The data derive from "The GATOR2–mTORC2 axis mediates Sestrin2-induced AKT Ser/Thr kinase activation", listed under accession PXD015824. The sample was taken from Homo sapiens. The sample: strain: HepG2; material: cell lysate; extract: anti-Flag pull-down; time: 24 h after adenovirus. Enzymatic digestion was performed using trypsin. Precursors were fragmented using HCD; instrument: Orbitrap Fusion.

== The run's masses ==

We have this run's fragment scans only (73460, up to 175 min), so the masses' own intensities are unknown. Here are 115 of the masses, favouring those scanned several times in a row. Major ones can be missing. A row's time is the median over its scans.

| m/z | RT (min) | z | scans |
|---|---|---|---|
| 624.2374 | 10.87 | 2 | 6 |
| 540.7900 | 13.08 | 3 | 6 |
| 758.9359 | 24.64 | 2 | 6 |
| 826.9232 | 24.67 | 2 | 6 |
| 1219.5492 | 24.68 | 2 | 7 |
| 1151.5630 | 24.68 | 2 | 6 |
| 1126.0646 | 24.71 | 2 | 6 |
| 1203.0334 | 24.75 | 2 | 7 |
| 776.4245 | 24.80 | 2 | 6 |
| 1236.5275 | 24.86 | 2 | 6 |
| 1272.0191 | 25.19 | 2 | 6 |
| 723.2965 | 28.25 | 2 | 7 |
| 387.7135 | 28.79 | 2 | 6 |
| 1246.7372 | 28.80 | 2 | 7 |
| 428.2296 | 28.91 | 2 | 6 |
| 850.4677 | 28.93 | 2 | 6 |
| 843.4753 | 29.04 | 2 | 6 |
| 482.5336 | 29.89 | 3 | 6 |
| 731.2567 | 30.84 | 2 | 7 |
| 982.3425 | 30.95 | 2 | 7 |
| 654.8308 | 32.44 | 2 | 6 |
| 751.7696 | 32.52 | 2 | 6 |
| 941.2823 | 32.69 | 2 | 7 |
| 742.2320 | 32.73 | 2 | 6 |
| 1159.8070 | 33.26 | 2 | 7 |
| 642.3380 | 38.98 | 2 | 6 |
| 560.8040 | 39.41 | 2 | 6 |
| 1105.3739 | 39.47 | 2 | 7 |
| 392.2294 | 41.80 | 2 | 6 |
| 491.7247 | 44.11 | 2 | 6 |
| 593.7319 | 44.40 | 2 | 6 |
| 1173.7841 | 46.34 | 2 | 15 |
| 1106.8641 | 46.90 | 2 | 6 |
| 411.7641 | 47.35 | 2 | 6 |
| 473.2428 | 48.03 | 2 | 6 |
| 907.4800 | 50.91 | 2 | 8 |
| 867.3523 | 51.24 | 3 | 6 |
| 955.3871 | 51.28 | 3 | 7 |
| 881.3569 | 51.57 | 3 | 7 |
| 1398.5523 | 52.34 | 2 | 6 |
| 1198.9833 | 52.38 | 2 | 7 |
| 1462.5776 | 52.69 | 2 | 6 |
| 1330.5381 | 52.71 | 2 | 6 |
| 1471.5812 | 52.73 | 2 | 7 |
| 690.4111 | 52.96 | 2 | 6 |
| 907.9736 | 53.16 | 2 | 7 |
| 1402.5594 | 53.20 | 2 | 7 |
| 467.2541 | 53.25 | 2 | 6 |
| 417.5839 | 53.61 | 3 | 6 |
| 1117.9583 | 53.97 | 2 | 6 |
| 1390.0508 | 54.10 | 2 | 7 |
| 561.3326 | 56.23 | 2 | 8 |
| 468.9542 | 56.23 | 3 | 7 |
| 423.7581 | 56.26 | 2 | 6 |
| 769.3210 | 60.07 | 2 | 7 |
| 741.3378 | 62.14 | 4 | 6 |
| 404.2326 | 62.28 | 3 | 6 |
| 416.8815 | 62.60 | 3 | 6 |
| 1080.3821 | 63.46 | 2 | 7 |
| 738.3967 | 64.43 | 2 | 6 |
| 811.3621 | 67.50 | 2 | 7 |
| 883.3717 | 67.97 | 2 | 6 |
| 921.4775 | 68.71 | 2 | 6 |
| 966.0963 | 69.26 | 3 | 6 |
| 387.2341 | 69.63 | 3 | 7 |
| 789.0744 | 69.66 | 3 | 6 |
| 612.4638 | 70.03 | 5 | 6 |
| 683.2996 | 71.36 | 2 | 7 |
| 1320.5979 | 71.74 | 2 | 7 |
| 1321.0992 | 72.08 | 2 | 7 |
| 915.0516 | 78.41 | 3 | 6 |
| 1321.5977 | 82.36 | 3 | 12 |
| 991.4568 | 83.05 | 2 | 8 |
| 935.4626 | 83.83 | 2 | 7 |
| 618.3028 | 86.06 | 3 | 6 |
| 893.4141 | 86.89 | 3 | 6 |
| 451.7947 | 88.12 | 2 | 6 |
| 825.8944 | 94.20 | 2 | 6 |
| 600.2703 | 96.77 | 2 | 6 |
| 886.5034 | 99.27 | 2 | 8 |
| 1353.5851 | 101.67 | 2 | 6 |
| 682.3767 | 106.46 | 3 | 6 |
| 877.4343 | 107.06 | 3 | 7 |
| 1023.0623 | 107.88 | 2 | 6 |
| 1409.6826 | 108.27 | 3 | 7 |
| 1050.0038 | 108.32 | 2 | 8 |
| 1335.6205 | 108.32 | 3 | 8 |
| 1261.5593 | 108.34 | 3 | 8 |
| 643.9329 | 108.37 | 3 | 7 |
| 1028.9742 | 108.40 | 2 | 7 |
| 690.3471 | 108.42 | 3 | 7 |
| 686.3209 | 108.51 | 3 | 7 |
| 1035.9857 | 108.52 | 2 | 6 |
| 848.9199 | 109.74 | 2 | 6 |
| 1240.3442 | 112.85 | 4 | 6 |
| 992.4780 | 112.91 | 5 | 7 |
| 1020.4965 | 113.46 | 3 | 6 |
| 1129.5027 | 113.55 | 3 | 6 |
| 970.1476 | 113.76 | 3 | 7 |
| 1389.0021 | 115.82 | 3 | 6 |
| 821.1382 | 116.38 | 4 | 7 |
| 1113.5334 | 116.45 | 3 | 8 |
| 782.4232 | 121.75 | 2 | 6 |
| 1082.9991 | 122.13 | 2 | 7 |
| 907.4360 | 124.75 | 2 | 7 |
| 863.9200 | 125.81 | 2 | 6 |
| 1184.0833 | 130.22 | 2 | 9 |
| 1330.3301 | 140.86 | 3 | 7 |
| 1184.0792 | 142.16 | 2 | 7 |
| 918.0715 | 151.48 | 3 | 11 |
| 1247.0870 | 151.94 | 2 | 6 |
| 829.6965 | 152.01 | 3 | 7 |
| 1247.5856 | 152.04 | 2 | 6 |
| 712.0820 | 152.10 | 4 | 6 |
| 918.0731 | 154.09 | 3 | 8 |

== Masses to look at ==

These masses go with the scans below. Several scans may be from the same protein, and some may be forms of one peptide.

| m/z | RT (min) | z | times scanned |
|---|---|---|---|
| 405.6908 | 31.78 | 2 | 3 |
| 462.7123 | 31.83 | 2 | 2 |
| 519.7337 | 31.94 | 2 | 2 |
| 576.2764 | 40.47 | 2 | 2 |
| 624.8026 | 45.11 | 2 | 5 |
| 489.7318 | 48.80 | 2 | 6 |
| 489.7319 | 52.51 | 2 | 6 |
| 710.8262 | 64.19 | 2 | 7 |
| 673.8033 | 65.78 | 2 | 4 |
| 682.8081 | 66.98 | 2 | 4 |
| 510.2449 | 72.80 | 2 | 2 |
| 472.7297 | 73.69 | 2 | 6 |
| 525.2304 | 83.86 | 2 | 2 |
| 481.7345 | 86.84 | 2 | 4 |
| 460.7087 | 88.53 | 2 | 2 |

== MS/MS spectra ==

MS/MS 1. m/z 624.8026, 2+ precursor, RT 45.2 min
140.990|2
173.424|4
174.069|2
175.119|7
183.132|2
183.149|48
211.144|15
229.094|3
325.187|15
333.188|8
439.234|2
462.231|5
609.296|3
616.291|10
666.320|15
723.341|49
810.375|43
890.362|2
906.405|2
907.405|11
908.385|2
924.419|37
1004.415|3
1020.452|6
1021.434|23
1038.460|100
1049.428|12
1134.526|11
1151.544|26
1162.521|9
Peptide call: PLNNSGGFESAR, 99%
From: Sestrin-2 (SESN2, P58004)
Peak labels: [(175.119, "y1"), (183.149, "a2"), (211.144, "b2"), (229.094, "int NN"), (325.187, "b3"), (333.188, "y3"), (439.234, "b4"), (462.231, "y4"), (609.296, "y5"), (616.291, "p-17^2"), (666.320, "y6"), (723.341, "y7"), (810.375, "y8"), (906.405, "y9-18"), (924.419, "y9"), (1020.452, "y10-18"), (1021.434, "y10-17"), (1038.460, "y10"), (1134.526, "y11-17"), (1151.544, "y11")]

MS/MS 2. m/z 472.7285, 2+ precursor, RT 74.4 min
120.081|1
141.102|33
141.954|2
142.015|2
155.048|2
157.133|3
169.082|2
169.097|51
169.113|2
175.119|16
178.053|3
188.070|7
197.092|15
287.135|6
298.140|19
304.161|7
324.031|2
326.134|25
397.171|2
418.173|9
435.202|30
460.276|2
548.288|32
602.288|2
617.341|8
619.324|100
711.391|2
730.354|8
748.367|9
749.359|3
Peptide call: D[Dehydrated]VEALMER, 90%
From: Sestrin-2 (SESN2, P58004)
Peak labels: [(169.097, "a2"), (175.119, "y1"), (197.092, "b2"), (287.135, "y2-17"), (298.140, "a3"), (304.161, "y2"), (326.134, "b3"), (397.171, "b4"), (418.173, "y3-17"), (435.202, "y3"), (548.288, "y4"), (619.324, "y5"), (730.354, "y6-18"), (748.367, "y6")]

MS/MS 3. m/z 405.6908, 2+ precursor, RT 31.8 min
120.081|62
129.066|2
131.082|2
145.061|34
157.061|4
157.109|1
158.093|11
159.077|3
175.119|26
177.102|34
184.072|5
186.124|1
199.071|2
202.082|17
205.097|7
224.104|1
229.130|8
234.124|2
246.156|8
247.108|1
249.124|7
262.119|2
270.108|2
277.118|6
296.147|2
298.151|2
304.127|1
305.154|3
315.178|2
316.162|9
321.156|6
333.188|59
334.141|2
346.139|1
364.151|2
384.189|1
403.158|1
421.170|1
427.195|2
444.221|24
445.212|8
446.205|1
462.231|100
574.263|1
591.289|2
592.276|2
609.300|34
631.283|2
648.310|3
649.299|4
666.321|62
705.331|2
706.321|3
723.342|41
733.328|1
Relative to scan 1, the neutral mass is about 438.22 Da lighter. The peaks in common include that scan's y1, y3, y4, y5, y6 and y7.
Peptide call: SGGFESAR, 99%
From: Sestrin-2 (SESN2, P58004)
Peak labels: [(120.081, "imm. F"), (131.082, "int SA-28"), (145.061, "b2"), (157.109, "y1-18"), (158.093, "y1-17"), (159.077, "int SA"), (175.119, "y1"), (177.102, "int GF-28"), (184.072, "b3-18"), (202.082, "b3"), (205.097, "int GF"), (229.130, "y2-17"), (246.156, "y2"), (249.124, "int FE-28"), (262.119, "int GGF"), (277.118, "int FE"), (296.147, "y5-18^2"), (305.154, "y5^2"), (315.178, "y3-18"), (316.162, "y3-17"), (333.188, "y3"), (334.141, "int GFE"), (346.139, "int FES-18"), (364.151, "int FES"), (421.170, "int GFES"), (444.221, "y4-18"), (462.231, "y4"), (591.289, "y5-18"), (592.276, "y5-17"), (609.300, "y5"), (648.310, "y6-18"), (649.299, "y6-17"), (666.321, "y6"), (705.331, "y7-18"), (706.321, "y7-17"), (723.342, "y7")]

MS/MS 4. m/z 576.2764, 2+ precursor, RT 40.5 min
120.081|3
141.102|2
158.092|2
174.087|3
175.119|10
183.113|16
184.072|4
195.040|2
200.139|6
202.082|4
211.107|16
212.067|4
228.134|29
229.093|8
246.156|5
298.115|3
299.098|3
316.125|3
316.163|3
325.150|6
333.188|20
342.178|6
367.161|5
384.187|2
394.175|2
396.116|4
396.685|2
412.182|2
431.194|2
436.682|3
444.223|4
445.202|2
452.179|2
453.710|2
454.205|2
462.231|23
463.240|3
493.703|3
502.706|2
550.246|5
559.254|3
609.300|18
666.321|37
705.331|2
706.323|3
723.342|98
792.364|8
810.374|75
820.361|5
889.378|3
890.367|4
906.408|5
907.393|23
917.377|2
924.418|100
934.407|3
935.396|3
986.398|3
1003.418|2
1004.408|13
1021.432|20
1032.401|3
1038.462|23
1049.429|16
Against scan 1, this peptide measures about 97.05 Da lighter. The peaks in common include that scan's y3, y4, y5, y6, y7, y8, y9 and y10. Moved by the same mass: scan 1's b3 to 228.134 (b2 here), b4 to 342.178 (b3 here).
Peptide call: LNNSGGFESAR, 99%
From: Sestrin-2 (SESN2, P58004)
Peak labels: [(120.081, "imm. F"), (158.092, "y1-17"), (174.087, "int NS-28"), (175.119, "y1"), (184.072, "int NS-18"), (200.139, "a2"), (202.082, "int NS"), (211.107, "b2-17"), (228.134, "b2"), (229.093, "int NN"), (246.156, "y2"), (298.115, "int NNS-18"), (316.125, "int NNS"), (316.163, "y3-17"), (325.150, "b3-17"), (333.188, "y3"), (342.178, "b3"), (396.685, "y8-18^2"), (412.182, "b4-17"), (444.223, "y4-18"), (445.202, "y4-17"), (453.710, "y9-18^2"), (462.231, "y4"), (609.300, "y5"), (666.321, "y6"), (705.331, "y7-18"), (706.323, "y7-17"), (723.342, "y7"), (792.364, "y8-18"), (810.374, "y8"), (907.393, "y9-17"), (924.418, "y9"), (1021.432, "y10-17"), (1038.462, "y10")]

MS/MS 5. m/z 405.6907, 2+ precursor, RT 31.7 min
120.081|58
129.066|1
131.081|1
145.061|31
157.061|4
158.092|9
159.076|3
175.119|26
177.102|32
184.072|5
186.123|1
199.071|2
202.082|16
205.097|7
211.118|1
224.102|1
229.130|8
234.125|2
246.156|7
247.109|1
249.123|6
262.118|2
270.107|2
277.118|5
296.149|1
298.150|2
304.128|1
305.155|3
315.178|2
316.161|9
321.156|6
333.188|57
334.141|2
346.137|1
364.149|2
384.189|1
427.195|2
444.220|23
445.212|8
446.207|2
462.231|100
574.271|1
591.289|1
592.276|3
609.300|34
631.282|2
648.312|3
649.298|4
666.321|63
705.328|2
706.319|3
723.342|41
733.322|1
The same precursor as scan 3 and at about the same time. The peaks in common include scan 3's y1, y2, y3, y4, y5, y5^2, y6 and y7.
Peptide call: SGGFESAR, 99%
From: Sestrin-2 (SESN2, P58004)
Peak labels: [(120.081, "imm. F"), (131.081, "int SA-28"), (145.061, "b2"), (158.092, "y1-17"), (159.076, "int SA"), (175.119, "y1"), (177.102, "int GF-28"), (184.072, "b3-18"), (202.082, "b3"), (205.097, "int GF"), (229.130, "y2-17"), (246.156, "y2"), (249.123, "int FE-28"), (262.118, "int GGF"), (277.118, "int FE"), (296.149, "y5-18^2"), (305.155, "y5^2"), (315.178, "y3-18"), (316.161, "y3-17"), (333.188, "y3"), (334.141, "int GFE"), (346.137, "int FES-18"), (364.149, "int FES"), (444.220, "y4-18"), (462.231, "y4"), (591.289, "y5-18"), (592.276, "y5-17"), (609.300, "y5"), (648.312, "y6-18"), (649.298, "y6-17"), (666.321, "y6"), (705.328, "y7-18"), (706.319, "y7-17"), (723.342, "y7")]

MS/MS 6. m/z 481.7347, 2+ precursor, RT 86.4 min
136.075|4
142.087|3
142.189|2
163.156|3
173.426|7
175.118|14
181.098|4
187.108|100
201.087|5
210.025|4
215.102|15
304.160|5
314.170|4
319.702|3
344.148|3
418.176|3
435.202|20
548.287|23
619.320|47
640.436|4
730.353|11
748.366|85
Relative to scan 2, this peptide measures about 18.01 Da heavier. Recurring here: that scan's y1, y2, y3, y4, y5 and y6. Moved by the same mass: scan 2's b2 to 215.102, b3 to 344.148.
Peptide call: DVEALMER, 99%
From: Sestrin-2 (SESN2, P58004)
Peak labels: [(175.118, "y1"), (187.108, "a2"), (201.087, "int EA"), (215.102, "b2"), (304.160, "y2"), (314.170, "int EAL"), (344.148, "b3"), (418.176, "y3-17"), (435.202, "y3"), (548.287, "y4"), (619.320, "y5"), (730.353, "y6-18"), (748.366, "y6")]

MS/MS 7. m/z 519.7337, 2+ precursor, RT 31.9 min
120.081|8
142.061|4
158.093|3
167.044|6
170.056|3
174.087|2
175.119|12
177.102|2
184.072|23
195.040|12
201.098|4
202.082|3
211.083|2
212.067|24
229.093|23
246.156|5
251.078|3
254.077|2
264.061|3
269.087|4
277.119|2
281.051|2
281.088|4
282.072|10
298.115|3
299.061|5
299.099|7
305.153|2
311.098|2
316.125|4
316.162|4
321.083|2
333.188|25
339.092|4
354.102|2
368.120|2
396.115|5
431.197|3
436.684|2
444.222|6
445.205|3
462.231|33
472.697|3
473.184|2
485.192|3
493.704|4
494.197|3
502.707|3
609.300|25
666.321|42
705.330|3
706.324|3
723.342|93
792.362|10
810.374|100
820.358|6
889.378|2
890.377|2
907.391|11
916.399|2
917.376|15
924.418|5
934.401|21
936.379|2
Against scan 4, the neutral mass is about 113.09 Da lighter. Shared peaks include scan 4's y2, y3, y4, y5, y6, y7, y8 and y9. Moved by the same mass: that scan's b3 to 229.093 (b2 here).
Peptide call: NNSGGFESAR, 99%
From: Sestrin-2 (SESN2, P58004)
Peak labels: [(120.081, "imm. F"), (158.093, "y1-17"), (174.087, "int NS-28"), (175.119, "y1"), (184.072, "int NS-18"), (201.098, "a2"), (202.082, "int NS"), (211.083, "b2-18"), (212.067, "b2-17"), (229.093, "b2"), (246.156, "y2"), (277.119, "int FE"), (298.115, "b3-18"), (299.099, "b3-17"), (305.153, "y5^2"), (316.125, "b3"), (316.162, "y3-17"), (333.188, "y3"), (444.222, "y4-18"), (445.205, "y4-17"), (462.231, "y4"), (609.300, "y5"), (666.321, "y6"), (705.330, "y7-18"), (723.342, "y7"), (792.362, "y8-18"), (810.374, "y8"), (907.391, "y9-17"), (924.418, "y9")]

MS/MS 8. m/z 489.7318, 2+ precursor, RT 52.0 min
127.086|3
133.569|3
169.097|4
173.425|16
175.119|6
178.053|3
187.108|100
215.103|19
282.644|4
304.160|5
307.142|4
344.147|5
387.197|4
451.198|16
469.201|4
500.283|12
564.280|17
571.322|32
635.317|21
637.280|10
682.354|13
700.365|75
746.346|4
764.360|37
Against scan 6, the neutral mass is about 15.99 Da heavier. Recurring here: that scan's b2, b3, y1 and y2. Moved by the same mass: that scan's y3 to 451.198, y4 to 564.280, y5 to 635.317, y6 to 764.360.
Peptide call: DVEALM[Oxidation]ER, 99%
From: Sestrin-2 (SESN2, P58004)
Peak labels: [(175.119, "y1"), (187.108, "a2"), (215.103, "b2"), (282.644, "y4^2"), (304.160, "y2"), (344.147, "b3"), (387.197, "y3-64"), (451.198, "y3"), (500.283, "y4-64"), (564.280, "y4"), (571.322, "y5-64"), (635.317, "y5"), (700.365, "y6-64"), (746.346, "y6-18"), (764.360, "y6")]

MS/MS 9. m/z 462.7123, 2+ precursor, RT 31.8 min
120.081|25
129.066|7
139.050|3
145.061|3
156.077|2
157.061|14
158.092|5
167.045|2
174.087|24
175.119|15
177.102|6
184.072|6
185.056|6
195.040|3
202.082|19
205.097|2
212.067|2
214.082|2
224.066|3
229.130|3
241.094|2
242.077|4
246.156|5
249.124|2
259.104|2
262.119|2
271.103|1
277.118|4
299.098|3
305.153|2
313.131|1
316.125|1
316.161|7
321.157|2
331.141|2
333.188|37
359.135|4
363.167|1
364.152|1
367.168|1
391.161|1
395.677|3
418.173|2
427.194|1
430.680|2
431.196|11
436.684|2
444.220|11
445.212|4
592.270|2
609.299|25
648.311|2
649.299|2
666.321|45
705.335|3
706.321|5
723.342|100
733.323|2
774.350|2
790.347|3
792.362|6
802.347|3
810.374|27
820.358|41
Against scan 7, the neutral mass is about 114.04 Da lighter. Recurring here: that scan's y1, y2, y3, y5, y5^2, y6, y7 and y8. Moved by the same mass: that scan's b3 to 202.082 (b2 here).
Peptide call: NSGGFESAR, 99%
From: Sestrin-2 (SESN2, P58004)
Peak labels: [(120.081, "imm. F"), (145.061, "int SG"), (158.092, "y1-17"), (174.087, "a2"), (175.119, "y1"), (177.102, "int GF-28"), (184.072, "b2-18"), (185.056, "b2-17"), (202.082, "b2"), (205.097, "int GF"), (229.130, "y2-17"), (241.094, "b3-18"), (242.077, "b3-17"), (246.156, "y2"), (249.124, "int FE-28"), (259.104, "b3"), (262.119, "int GGF"), (277.118, "int FE"), (299.098, "b4-17"), (305.153, "y5^2"), (316.125, "b4"), (316.161, "y3-17"), (333.188, "y3"), (364.152, "int FES"), (391.161, "int GGFE"), (444.220, "y4-18"), (592.270, "y5-17"), (609.299, "y5"), (648.311, "y6-18"), (649.299, "y6-17"), (666.321, "y6"), (705.335, "y7-18"), (706.321, "y7-17"), (723.342, "y7"), (792.362, "y8-18"), (810.374, "y8")]

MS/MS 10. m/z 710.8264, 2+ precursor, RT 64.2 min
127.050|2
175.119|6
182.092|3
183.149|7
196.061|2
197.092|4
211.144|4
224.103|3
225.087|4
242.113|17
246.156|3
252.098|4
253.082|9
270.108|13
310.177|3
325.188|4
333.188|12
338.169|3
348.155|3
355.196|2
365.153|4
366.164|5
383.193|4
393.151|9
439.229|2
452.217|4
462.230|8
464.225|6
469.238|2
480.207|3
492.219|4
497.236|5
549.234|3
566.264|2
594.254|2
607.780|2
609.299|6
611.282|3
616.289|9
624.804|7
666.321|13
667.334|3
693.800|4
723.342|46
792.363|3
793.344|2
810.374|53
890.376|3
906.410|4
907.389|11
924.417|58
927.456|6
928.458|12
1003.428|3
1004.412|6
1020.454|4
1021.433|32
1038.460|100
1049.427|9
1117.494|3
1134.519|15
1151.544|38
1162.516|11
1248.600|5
Compared with scan 1, the neutral mass is about 172.05 Da heavier. The peaks in common include that scan's y4, y5, y6, y7, y8, y9, y10 and y11. Shifted by that mass: scan 1's b2 to 383.193 (b3 here), b3 to 497.236 (b4 here), b4 to 611.282 (b5 here).
Peptide call: D[Carbamidomethyl]PLNNSGGFESAR, 65% / [Carbamidomethyl]-DPLNNSGGFESAR, 25%
From: Sestrin-2 (SESN2, P58004)
Peak labels, assuming the first: [(175.119, "y1"), (183.149, "int PL-28"), (211.144, "int PL"), (242.113, "a2"), (246.156, "y2"), (252.098, "b2-18"), (270.108, "b2"), (325.188, "int PLN"), (333.188, "y3"), (355.196, "a3"), (383.193, "b3"), (439.229, "int PLNN"), (462.230, "y4"), (469.238, "a4"), (480.207, "b4-17"), (497.236, "b4"), (594.254, "b5-17"), (609.299, "y5"), (611.282, "b5"), (616.289, "y12-17^2"), (624.804, "y12^2"), (666.321, "y6"), (723.342, "y7"), (792.363, "y8-18"), (793.344, "y8-17"), (810.374, "y8"), (906.410, "y9-18"), (907.389, "y9-17"), (924.417, "y9"), (1020.454, "y10-18"), (1021.433, "y10-17"), (1038.460, "y10"), (1134.519, "y11-17"), (1151.544, "y11"), (1248.600, "y12")]

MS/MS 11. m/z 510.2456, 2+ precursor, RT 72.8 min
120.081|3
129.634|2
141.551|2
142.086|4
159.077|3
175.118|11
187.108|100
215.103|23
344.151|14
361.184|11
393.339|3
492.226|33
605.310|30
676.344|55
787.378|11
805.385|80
Against scan 6, the neutral mass is about 57.02 Da heavier. Shared peaks include scan 6's b2, b3 and y1. Shifted by that mass: scan 6's y2 to 361.184, y3 to 492.226, y4 to 605.310, y5 to 676.344, y6 to 805.385.
Peptide call: DVEALME[Carbamidomethyl]R, 75%
From: Sestrin-2 (SESN2, P58004), if the peptide is right
Peak labels: [(175.118, "y1"), (187.108, "a2"), (215.103, "b2"), (344.151, "b3"), (361.184, "y2"), (492.226, "y3"), (605.310, "y4"), (676.344, "y5"), (787.378, "y6-18"), (805.385, "y6")]

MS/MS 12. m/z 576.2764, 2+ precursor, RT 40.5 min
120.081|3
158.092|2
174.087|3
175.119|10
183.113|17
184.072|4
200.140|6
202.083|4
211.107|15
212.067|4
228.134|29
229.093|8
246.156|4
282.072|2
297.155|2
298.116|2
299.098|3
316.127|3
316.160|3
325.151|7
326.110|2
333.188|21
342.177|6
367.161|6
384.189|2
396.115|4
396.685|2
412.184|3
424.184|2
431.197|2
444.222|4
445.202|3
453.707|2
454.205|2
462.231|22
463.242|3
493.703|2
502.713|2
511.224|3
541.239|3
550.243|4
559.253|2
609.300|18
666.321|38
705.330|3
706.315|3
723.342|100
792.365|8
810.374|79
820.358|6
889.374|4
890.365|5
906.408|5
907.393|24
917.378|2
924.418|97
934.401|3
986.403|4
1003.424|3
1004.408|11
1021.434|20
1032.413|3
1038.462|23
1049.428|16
The same precursor as scan 4 and at about the same time. The peaks in common include that scan's y3, y4, y5, y6, y7, y8, y9 and y10.
Peptide call: LNNSGGFESAR, 99%
From: Sestrin-2 (SESN2, P58004)
Peak labels: [(120.081, "imm. F"), (158.092, "y1-17"), (174.087, "int NS-28"), (175.119, "y1"), (184.072, "int NS-18"), (200.140, "a2"), (202.083, "int NS"), (211.107, "b2-17"), (228.134, "b2"), (229.093, "int NN"), (246.156, "y2"), (298.116, "int NNS-18"), (316.127, "int NNS"), (316.160, "y3-17"), (325.151, "b3-17"), (333.188, "y3"), (342.177, "b3"), (396.685, "y8-18^2"), (412.184, "b4-17"), (444.222, "y4-18"), (445.202, "y4-17"), (453.707, "y9-18^2"), (462.231, "y4"), (511.224, "y10-17^2"), (609.300, "y5"), (666.321, "y6"), (705.330, "y7-18"), (706.315, "y7-17"), (723.342, "y7"), (792.365, "y8-18"), (810.374, "y8"), (889.374, "b9-17"), (907.393, "y9-17"), (924.418, "y9"), (1021.434, "y10-17"), (1038.462, "y10")]

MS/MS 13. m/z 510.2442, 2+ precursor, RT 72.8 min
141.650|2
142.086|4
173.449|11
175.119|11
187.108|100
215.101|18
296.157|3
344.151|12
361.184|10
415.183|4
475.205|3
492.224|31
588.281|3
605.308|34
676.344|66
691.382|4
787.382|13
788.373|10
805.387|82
Relative to scan 6, the neutral mass is about 57.02 Da heavier. Shared peaks include that scan's b2 and y1. Moved by the same mass: scan 6's y2 to 361.184, y3 to 492.224, y4 to 605.308, y5 to 676.344, y6 to 805.387.
Peptide call: DVEALME[Carbamidomethyl]R, 75%
From: Sestrin-2 (SESN2, P58004), if the peptide is right
Peak labels: [(175.119, "y1"), (187.108, "a2"), (215.101, "b2"), (361.184, "y2"), (415.183, "b4"), (492.224, "y3"), (588.281, "y4-17"), (605.308, "y4"), (676.344, "y5"), (787.382, "y6-18"), (805.387, "y6")]

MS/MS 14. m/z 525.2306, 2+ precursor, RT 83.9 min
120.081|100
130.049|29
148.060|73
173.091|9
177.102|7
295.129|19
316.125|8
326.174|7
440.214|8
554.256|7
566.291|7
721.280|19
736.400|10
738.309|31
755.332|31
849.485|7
Peptide call: DPLNNSGGFE, 99%
From: Sestrin-2 (SESN2, P58004)
Peak labels: [(120.081, "imm. F"), (130.049, "y1-18"), (148.060, "y1"), (295.129, "y2"), (316.125, "int NNS"), (326.174, "b3"), (440.214, "b4"), (554.256, "b5"), (738.309, "b8-17"), (755.332, "b8")]

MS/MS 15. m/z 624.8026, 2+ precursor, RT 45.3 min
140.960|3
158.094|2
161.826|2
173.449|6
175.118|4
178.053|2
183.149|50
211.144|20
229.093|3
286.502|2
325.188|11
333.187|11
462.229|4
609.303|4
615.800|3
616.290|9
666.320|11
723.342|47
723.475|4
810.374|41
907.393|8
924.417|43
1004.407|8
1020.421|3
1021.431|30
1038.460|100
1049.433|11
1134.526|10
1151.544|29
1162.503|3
The same precursor as scan 1 and at about the same time. The peaks in common include scan 1's y4, y5, y6, y7, y8, y9, y10 and y11.
Peptide call: PLNNSGGFESAR, 99%
From: Sestrin-2 (SESN2, P58004)
Peak labels: [(158.094, "y1-17"), (175.118, "y1"), (183.149, "a2"), (211.144, "b2"), (229.093, "int NN"), (325.188, "b3"), (333.187, "y3"), (462.229, "y4"), (609.303, "y5"), (615.800, "p-18^2"), (616.290, "p-17^2"), (666.320, "y6"), (723.342, "y7"), (810.374, "y8"), (907.393, "y9-17"), (924.417, "y9"), (1021.431, "y10-17"), (1038.460, "y10"), (1134.526, "y11-17"), (1151.544, "y11")]

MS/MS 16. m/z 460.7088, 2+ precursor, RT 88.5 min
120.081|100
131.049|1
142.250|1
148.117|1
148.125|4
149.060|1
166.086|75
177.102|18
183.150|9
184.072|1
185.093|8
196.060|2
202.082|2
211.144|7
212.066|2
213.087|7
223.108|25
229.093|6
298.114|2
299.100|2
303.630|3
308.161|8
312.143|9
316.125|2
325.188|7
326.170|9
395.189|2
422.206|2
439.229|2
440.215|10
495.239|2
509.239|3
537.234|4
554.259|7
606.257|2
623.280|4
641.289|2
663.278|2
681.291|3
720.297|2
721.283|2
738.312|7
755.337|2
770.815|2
Compared with scan 14, this peptide measures about 129.04 Da lighter. The peaks in common include that scan's b3, b4, b5 and b8. Shifted by that mass: scan 14's y2 to 166.086 (y1 here).
Peptide call: DPLNNSGGF, 99%
From: Sestrin-2 (SESN2, P58004)
Peak labels: [(120.081, "imm. F"), (166.086, "y1"), (183.150, "int PL-28"), (184.072, "int NS-18"), (185.093, "a2"), (202.082, "int NS"), (211.144, "int PL"), (213.087, "b2"), (223.108, "y2"), (229.093, "int NN"), (298.114, "int NNS-18"), (308.161, "b3-18"), (316.125, "int NNS"), (325.188, "int PLN"), (326.170, "b3"), (422.206, "b4-18"), (439.229, "int PLNN"), (440.215, "b4"), (537.234, "b5-17"), (554.259, "b5"), (623.280, "b6-18"), (641.289, "b6"), (681.291, "b7-17"), (738.312, "b8-17"), (755.337, "b8")]

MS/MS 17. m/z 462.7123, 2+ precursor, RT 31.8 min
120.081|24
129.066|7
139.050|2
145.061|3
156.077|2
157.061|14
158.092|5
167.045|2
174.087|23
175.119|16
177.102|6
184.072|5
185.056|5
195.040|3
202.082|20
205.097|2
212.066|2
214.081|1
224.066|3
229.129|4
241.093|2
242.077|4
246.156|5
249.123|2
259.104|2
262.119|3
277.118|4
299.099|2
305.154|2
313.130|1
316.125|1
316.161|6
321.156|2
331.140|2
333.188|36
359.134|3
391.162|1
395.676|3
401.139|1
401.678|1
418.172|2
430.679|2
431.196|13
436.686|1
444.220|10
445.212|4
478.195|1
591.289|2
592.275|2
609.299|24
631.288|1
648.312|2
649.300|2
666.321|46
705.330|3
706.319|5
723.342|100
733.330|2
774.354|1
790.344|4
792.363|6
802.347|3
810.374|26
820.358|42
Same precursor as scan 9 and at about the same time. Recurring here: scan 9's y1, y2, y3, y5, y5^2, y6, y7 and y8.
Peptide call: NSGGFESAR, 99%
From: Sestrin-2 (SESN2, P58004)
Peak labels: [(120.081, "imm. F"), (145.061, "int SG"), (158.092, "y1-17"), (174.087, "a2"), (175.119, "y1"), (177.102, "int GF-28"), (184.072, "b2-18"), (185.056, "b2-17"), (202.082, "b2"), (205.097, "int GF"), (229.129, "y2-17"), (241.093, "b3-18"), (242.077, "b3-17"), (246.156, "y2"), (249.123, "int FE-28"), (259.104, "b3"), (262.119, "int GGF"), (277.118, "int FE"), (299.099, "b4-17"), (305.154, "y5^2"), (316.125, "b4"), (316.161, "y3-17"), (333.188, "y3"), (391.162, "int GGFE"), (444.220, "y4-18"), (591.289, "y5-18"), (592.275, "y5-17"), (609.299, "y5"), (648.312, "y6-18"), (649.300, "y6-17"), (666.321, "y6"), (705.330, "y7-18"), (706.319, "y7-17"), (723.342, "y7"), (792.363, "y8-18"), (810.374, "y8")]

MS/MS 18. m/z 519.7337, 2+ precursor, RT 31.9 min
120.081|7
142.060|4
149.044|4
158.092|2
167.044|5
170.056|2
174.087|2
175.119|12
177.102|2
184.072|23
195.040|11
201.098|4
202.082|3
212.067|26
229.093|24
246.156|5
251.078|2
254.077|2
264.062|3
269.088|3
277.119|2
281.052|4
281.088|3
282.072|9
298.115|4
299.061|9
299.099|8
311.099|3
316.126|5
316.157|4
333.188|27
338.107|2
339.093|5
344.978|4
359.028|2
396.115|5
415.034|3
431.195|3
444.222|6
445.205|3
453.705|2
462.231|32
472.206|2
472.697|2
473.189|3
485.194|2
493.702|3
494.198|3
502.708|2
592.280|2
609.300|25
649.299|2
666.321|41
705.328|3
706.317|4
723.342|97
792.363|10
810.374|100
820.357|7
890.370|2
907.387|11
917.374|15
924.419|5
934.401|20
The same precursor as scan 7 and at about the same time. Recurring here: scan 7's y2, y3, y4, y5, y6, y7, y8 and y9.
Peptide call: NNSGGFESAR, 99%
From: Sestrin-2 (SESN2, P58004)
Peak labels: [(120.081, "imm. F"), (158.092, "y1-17"), (174.087, "int NS-28"), (175.119, "y1"), (184.072, "int NS-18"), (201.098, "a2"), (202.082, "int NS"), (212.067, "b2-17"), (229.093, "b2"), (246.156, "y2"), (277.119, "int FE"), (298.115, "b3-18"), (299.099, "b3-17"), (316.126, "b3"), (333.188, "y3"), (444.222, "y4-18"), (445.205, "y4-17"), (453.705, "y9-18^2"), (462.231, "y4"), (609.300, "y5"), (649.299, "y6-17"), (666.321, "y6"), (705.328, "y7-18"), (706.317, "y7-17"), (723.342, "y7"), (792.363, "y8-18"), (810.374, "y8"), (907.387, "y9-17"), (924.419, "y9")]

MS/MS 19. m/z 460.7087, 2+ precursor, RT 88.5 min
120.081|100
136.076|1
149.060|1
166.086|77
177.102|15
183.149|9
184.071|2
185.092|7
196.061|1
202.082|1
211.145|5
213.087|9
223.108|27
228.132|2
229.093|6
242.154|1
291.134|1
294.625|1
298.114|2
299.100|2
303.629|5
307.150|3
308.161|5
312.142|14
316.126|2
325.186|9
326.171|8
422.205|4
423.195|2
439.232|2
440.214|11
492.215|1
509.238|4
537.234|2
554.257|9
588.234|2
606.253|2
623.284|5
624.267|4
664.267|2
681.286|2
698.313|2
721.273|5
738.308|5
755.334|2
Same precursor as scan 16 and at about the same time. The peaks in common include scan 16's b2, b3, b4, b5, b8, y1 and y2.
Peptide call: DPLNNSGGF, 99%
From: Sestrin-2 (SESN2, P58004)
Peak labels: [(120.081, "imm. F"), (166.086, "y1"), (183.149, "int PL-28"), (184.071, "int NS-18"), (185.092, "a2"), (202.082, "int NS"), (211.145, "int PL"), (213.087, "b2"), (223.108, "y2"), (228.132, "int LN"), (229.093, "int NN"), (298.114, "int NNS-18"), (308.161, "b3-18"), (316.126, "int NNS"), (325.186, "int PLN"), (326.171, "b3"), (422.205, "b4-18"), (439.232, "int PLNN"), (440.214, "b4"), (537.234, "b5-17"), (554.257, "b5"), (623.284, "b6-18"), (624.267, "b6-17"), (681.286, "b7-17"), (698.313, "b7"), (738.308, "b8-17"), (755.334, "b8")]

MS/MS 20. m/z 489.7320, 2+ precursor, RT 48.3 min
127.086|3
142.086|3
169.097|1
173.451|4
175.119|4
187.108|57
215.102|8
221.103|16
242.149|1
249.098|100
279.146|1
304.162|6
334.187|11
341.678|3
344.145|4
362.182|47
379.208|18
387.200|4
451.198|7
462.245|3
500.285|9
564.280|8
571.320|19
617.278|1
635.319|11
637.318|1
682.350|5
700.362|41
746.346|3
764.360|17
Same precursor as scan 8, but 4 min earlier. The peaks in common include scan 8's b2, b3, y1, y2, y3, y4, y5 and y6.
Peptide call: DVEALM[Oxidation]ER, 99%
From: Sestrin-2 (SESN2, P58004)
Peak labels: [(175.119, "y1"), (187.108, "a2"), (215.102, "b2"), (304.162, "y2"), (344.145, "b3"), (387.200, "y3-64"), (451.198, "y3"), (500.285, "y4-64"), (564.280, "y4"), (571.320, "y5-64"), (635.319, "y5"), (700.362, "y6-64"), (746.346, "y6-18"), (764.360, "y6")]

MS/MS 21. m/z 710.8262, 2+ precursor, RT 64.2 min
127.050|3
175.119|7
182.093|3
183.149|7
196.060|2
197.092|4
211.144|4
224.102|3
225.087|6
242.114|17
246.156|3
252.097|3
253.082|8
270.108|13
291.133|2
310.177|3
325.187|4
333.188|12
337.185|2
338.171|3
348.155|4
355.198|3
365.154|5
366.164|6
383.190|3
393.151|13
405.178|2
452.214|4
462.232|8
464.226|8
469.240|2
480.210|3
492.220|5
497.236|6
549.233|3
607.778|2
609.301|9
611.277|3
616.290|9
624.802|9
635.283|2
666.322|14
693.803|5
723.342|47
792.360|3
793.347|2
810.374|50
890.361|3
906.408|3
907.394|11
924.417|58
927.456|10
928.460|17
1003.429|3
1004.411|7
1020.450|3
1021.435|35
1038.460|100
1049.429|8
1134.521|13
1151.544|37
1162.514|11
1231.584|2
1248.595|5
Peptide call: [Carbamidomethyl]-DPLNNSGGFESAR, 50% / D[Carbamidomethyl]PLNNSGGFESAR, 40%
From: Sestrin-2 (SESN2, P58004)
Peak labels, assuming the first: [(175.119, "y1"), (183.149, "int PL-28"), (211.144, "int PL"), (242.114, "a2"), (246.156, "y2"), (252.097, "b2-18"), (270.108, "b2"), (325.187, "int PLN"), (333.188, "y3"), (355.198, "a3"), (383.190, "b3"), (462.232, "y4"), (469.240, "a4"), (480.210, "b4-17"), (497.236, "b4"), (609.301, "y5"), (611.277, "b5"), (616.290, "y12-17^2"), (624.802, "y12^2"), (666.322, "y6"), (723.342, "y7"), (792.360, "y8-18"), (793.347, "y8-17"), (810.374, "y8"), (906.408, "y9-18"), (907.394, "y9-17"), (924.417, "y9"), (1020.450, "y10-18"), (1021.435, "y10-17"), (1038.460, "y10"), (1134.521, "y11-17"), (1151.544, "y11"), (1248.595, "y12")]

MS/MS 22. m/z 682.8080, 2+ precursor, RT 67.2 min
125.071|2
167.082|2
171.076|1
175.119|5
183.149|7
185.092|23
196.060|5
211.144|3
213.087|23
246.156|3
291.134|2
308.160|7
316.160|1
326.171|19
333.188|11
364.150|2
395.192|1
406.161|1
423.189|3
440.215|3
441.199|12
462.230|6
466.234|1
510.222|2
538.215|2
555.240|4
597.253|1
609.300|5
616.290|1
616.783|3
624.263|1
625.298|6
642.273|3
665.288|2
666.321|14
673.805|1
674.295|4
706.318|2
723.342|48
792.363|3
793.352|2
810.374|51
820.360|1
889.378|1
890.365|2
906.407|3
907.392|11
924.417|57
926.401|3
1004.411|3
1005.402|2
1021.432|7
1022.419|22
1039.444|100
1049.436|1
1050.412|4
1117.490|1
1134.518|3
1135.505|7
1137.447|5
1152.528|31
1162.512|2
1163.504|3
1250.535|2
Relative to scan 1, this peptide measures about 116.01 Da heavier. The peaks in common include scan 1's y1, y3, y4, y5, y6, y7, y8 and y9. Moved by the same mass: scan 1's b3 to 441.199 (b4 here), b4 to 555.240 (b5 here).
Peptide call: DPLN[Deamidated]NSGGFESAR, 99%
From: Sestrin-2 (SESN2, P58004)
Peak labels: [(175.119, "y1"), (183.149, "int PL-28"), (185.092, "a2"), (211.144, "int PL"), (213.087, "b2"), (246.156, "y2"), (308.160, "b3-18"), (316.160, "y3-17"), (326.171, "b3"), (333.188, "y3"), (364.150, "int FES"), (423.189, "b4-18"), (440.215, "int PLN[Deamidated]N"), (441.199, "b4"), (462.230, "y4"), (538.215, "b5-17"), (555.240, "b5"), (609.300, "y5"), (616.290, "y12-18^2"), (616.783, "y12-17^2"), (624.263, "b6-18"), (625.298, "y12^2"), (642.273, "b6"), (666.321, "y6"), (673.805, "p-18^2"), (674.295, "p-17^2"), (706.318, "y7-17"), (723.342, "y7"), (792.363, "y8-18"), (793.352, "y8-17"), (810.374, "y8"), (906.407, "y9-18"), (907.392, "y9-17"), (924.417, "y9"), (1021.432, "y10-18"), (1022.419, "y10-17"), (1039.444, "y10"), (1134.518, "y11-18"), (1135.505, "y11-17"), (1152.528, "y11")]

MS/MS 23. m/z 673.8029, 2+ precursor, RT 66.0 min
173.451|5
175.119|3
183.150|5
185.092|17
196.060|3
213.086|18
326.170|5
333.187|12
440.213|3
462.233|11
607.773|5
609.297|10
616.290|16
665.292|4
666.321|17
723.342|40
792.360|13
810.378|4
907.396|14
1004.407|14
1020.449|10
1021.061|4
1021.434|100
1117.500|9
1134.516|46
Relative to scan 22, the neutral mass is about 18.01 Da lighter. Recurring here: that scan's b3, y1, y3, y4, y5, y6, y7 and y8. Shifted by that mass, divided by the ion's charge: that scan's y10 to 1021.434, y11 to 1134.516, y12^2 to 616.290.
Peptide call: DPLNN[Ammonia-loss]SGGFESAR, 85%
From: Sestrin-2 (SESN2, P58004)
Peak labels: [(175.119, "y1"), (185.092, "a2"), (213.086, "b2"), (326.170, "b3"), (333.187, "y3"), (440.213, "b4"), (462.233, "y4"), (607.773, "y12-17^2"), (609.297, "y5"), (616.290, "y12^2"), (665.292, "p-17^2"), (666.321, "y6"), (723.342, "y7"), (792.360, "y8-18"), (810.378, "y8"), (907.396, "y9"), (1004.407, "y10-17"), (1021.434, "y10"), (1117.500, "y11-17"), (1134.516, "y11")]

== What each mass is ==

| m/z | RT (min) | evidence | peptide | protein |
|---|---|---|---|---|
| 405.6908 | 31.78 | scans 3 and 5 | SGGFESAR | SESN2 |
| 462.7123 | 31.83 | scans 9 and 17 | NSGGFESAR | SESN2 |
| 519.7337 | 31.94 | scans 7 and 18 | NNSGGFESAR | SESN2 |
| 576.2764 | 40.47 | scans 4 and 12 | LNNSGGFESAR | SESN2 |
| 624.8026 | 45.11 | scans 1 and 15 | PLNNSGGFESAR | SESN2 |
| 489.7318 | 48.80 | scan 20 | DVEALM[Oxidation]ER | SESN2 |
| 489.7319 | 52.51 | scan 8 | DVEALM[Oxidation]ER | SESN2 |
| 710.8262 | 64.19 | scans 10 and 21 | D[Carbamidomethyl]PLNNSGGFESAR (site uncertain) | SESN2 |
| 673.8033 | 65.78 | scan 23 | DPLNN[Ammonia-loss]SGGFESAR | SESN2 |
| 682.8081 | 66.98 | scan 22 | DPLN[Deamidated]NSGGFESAR | SESN2 |
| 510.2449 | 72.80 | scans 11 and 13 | DVEALME[Carbamidomethyl]R (uncertain) | SESN2, if the peptide is right |
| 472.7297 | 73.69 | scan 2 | D[Dehydrated]VEALMER | SESN2 |
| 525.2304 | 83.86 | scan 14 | DPLNNSGGFE | SESN2 |
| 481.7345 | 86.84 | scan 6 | DVEALMER | SESN2 |
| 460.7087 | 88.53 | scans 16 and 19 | DPLNNSGGF | SESN2 |

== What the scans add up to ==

- Scans 1, 2, 3, 4, 5, 6, 7, 8, 9, 10, 12, 14, 15, 16, 17, 18, 19, 20, 21, 22 and 23: 9 peptides of Sestrin-2 (SESN2, P58004). These scans cover residues 244-264 of its 480 residues. Scans 11 and 13 may belong here too.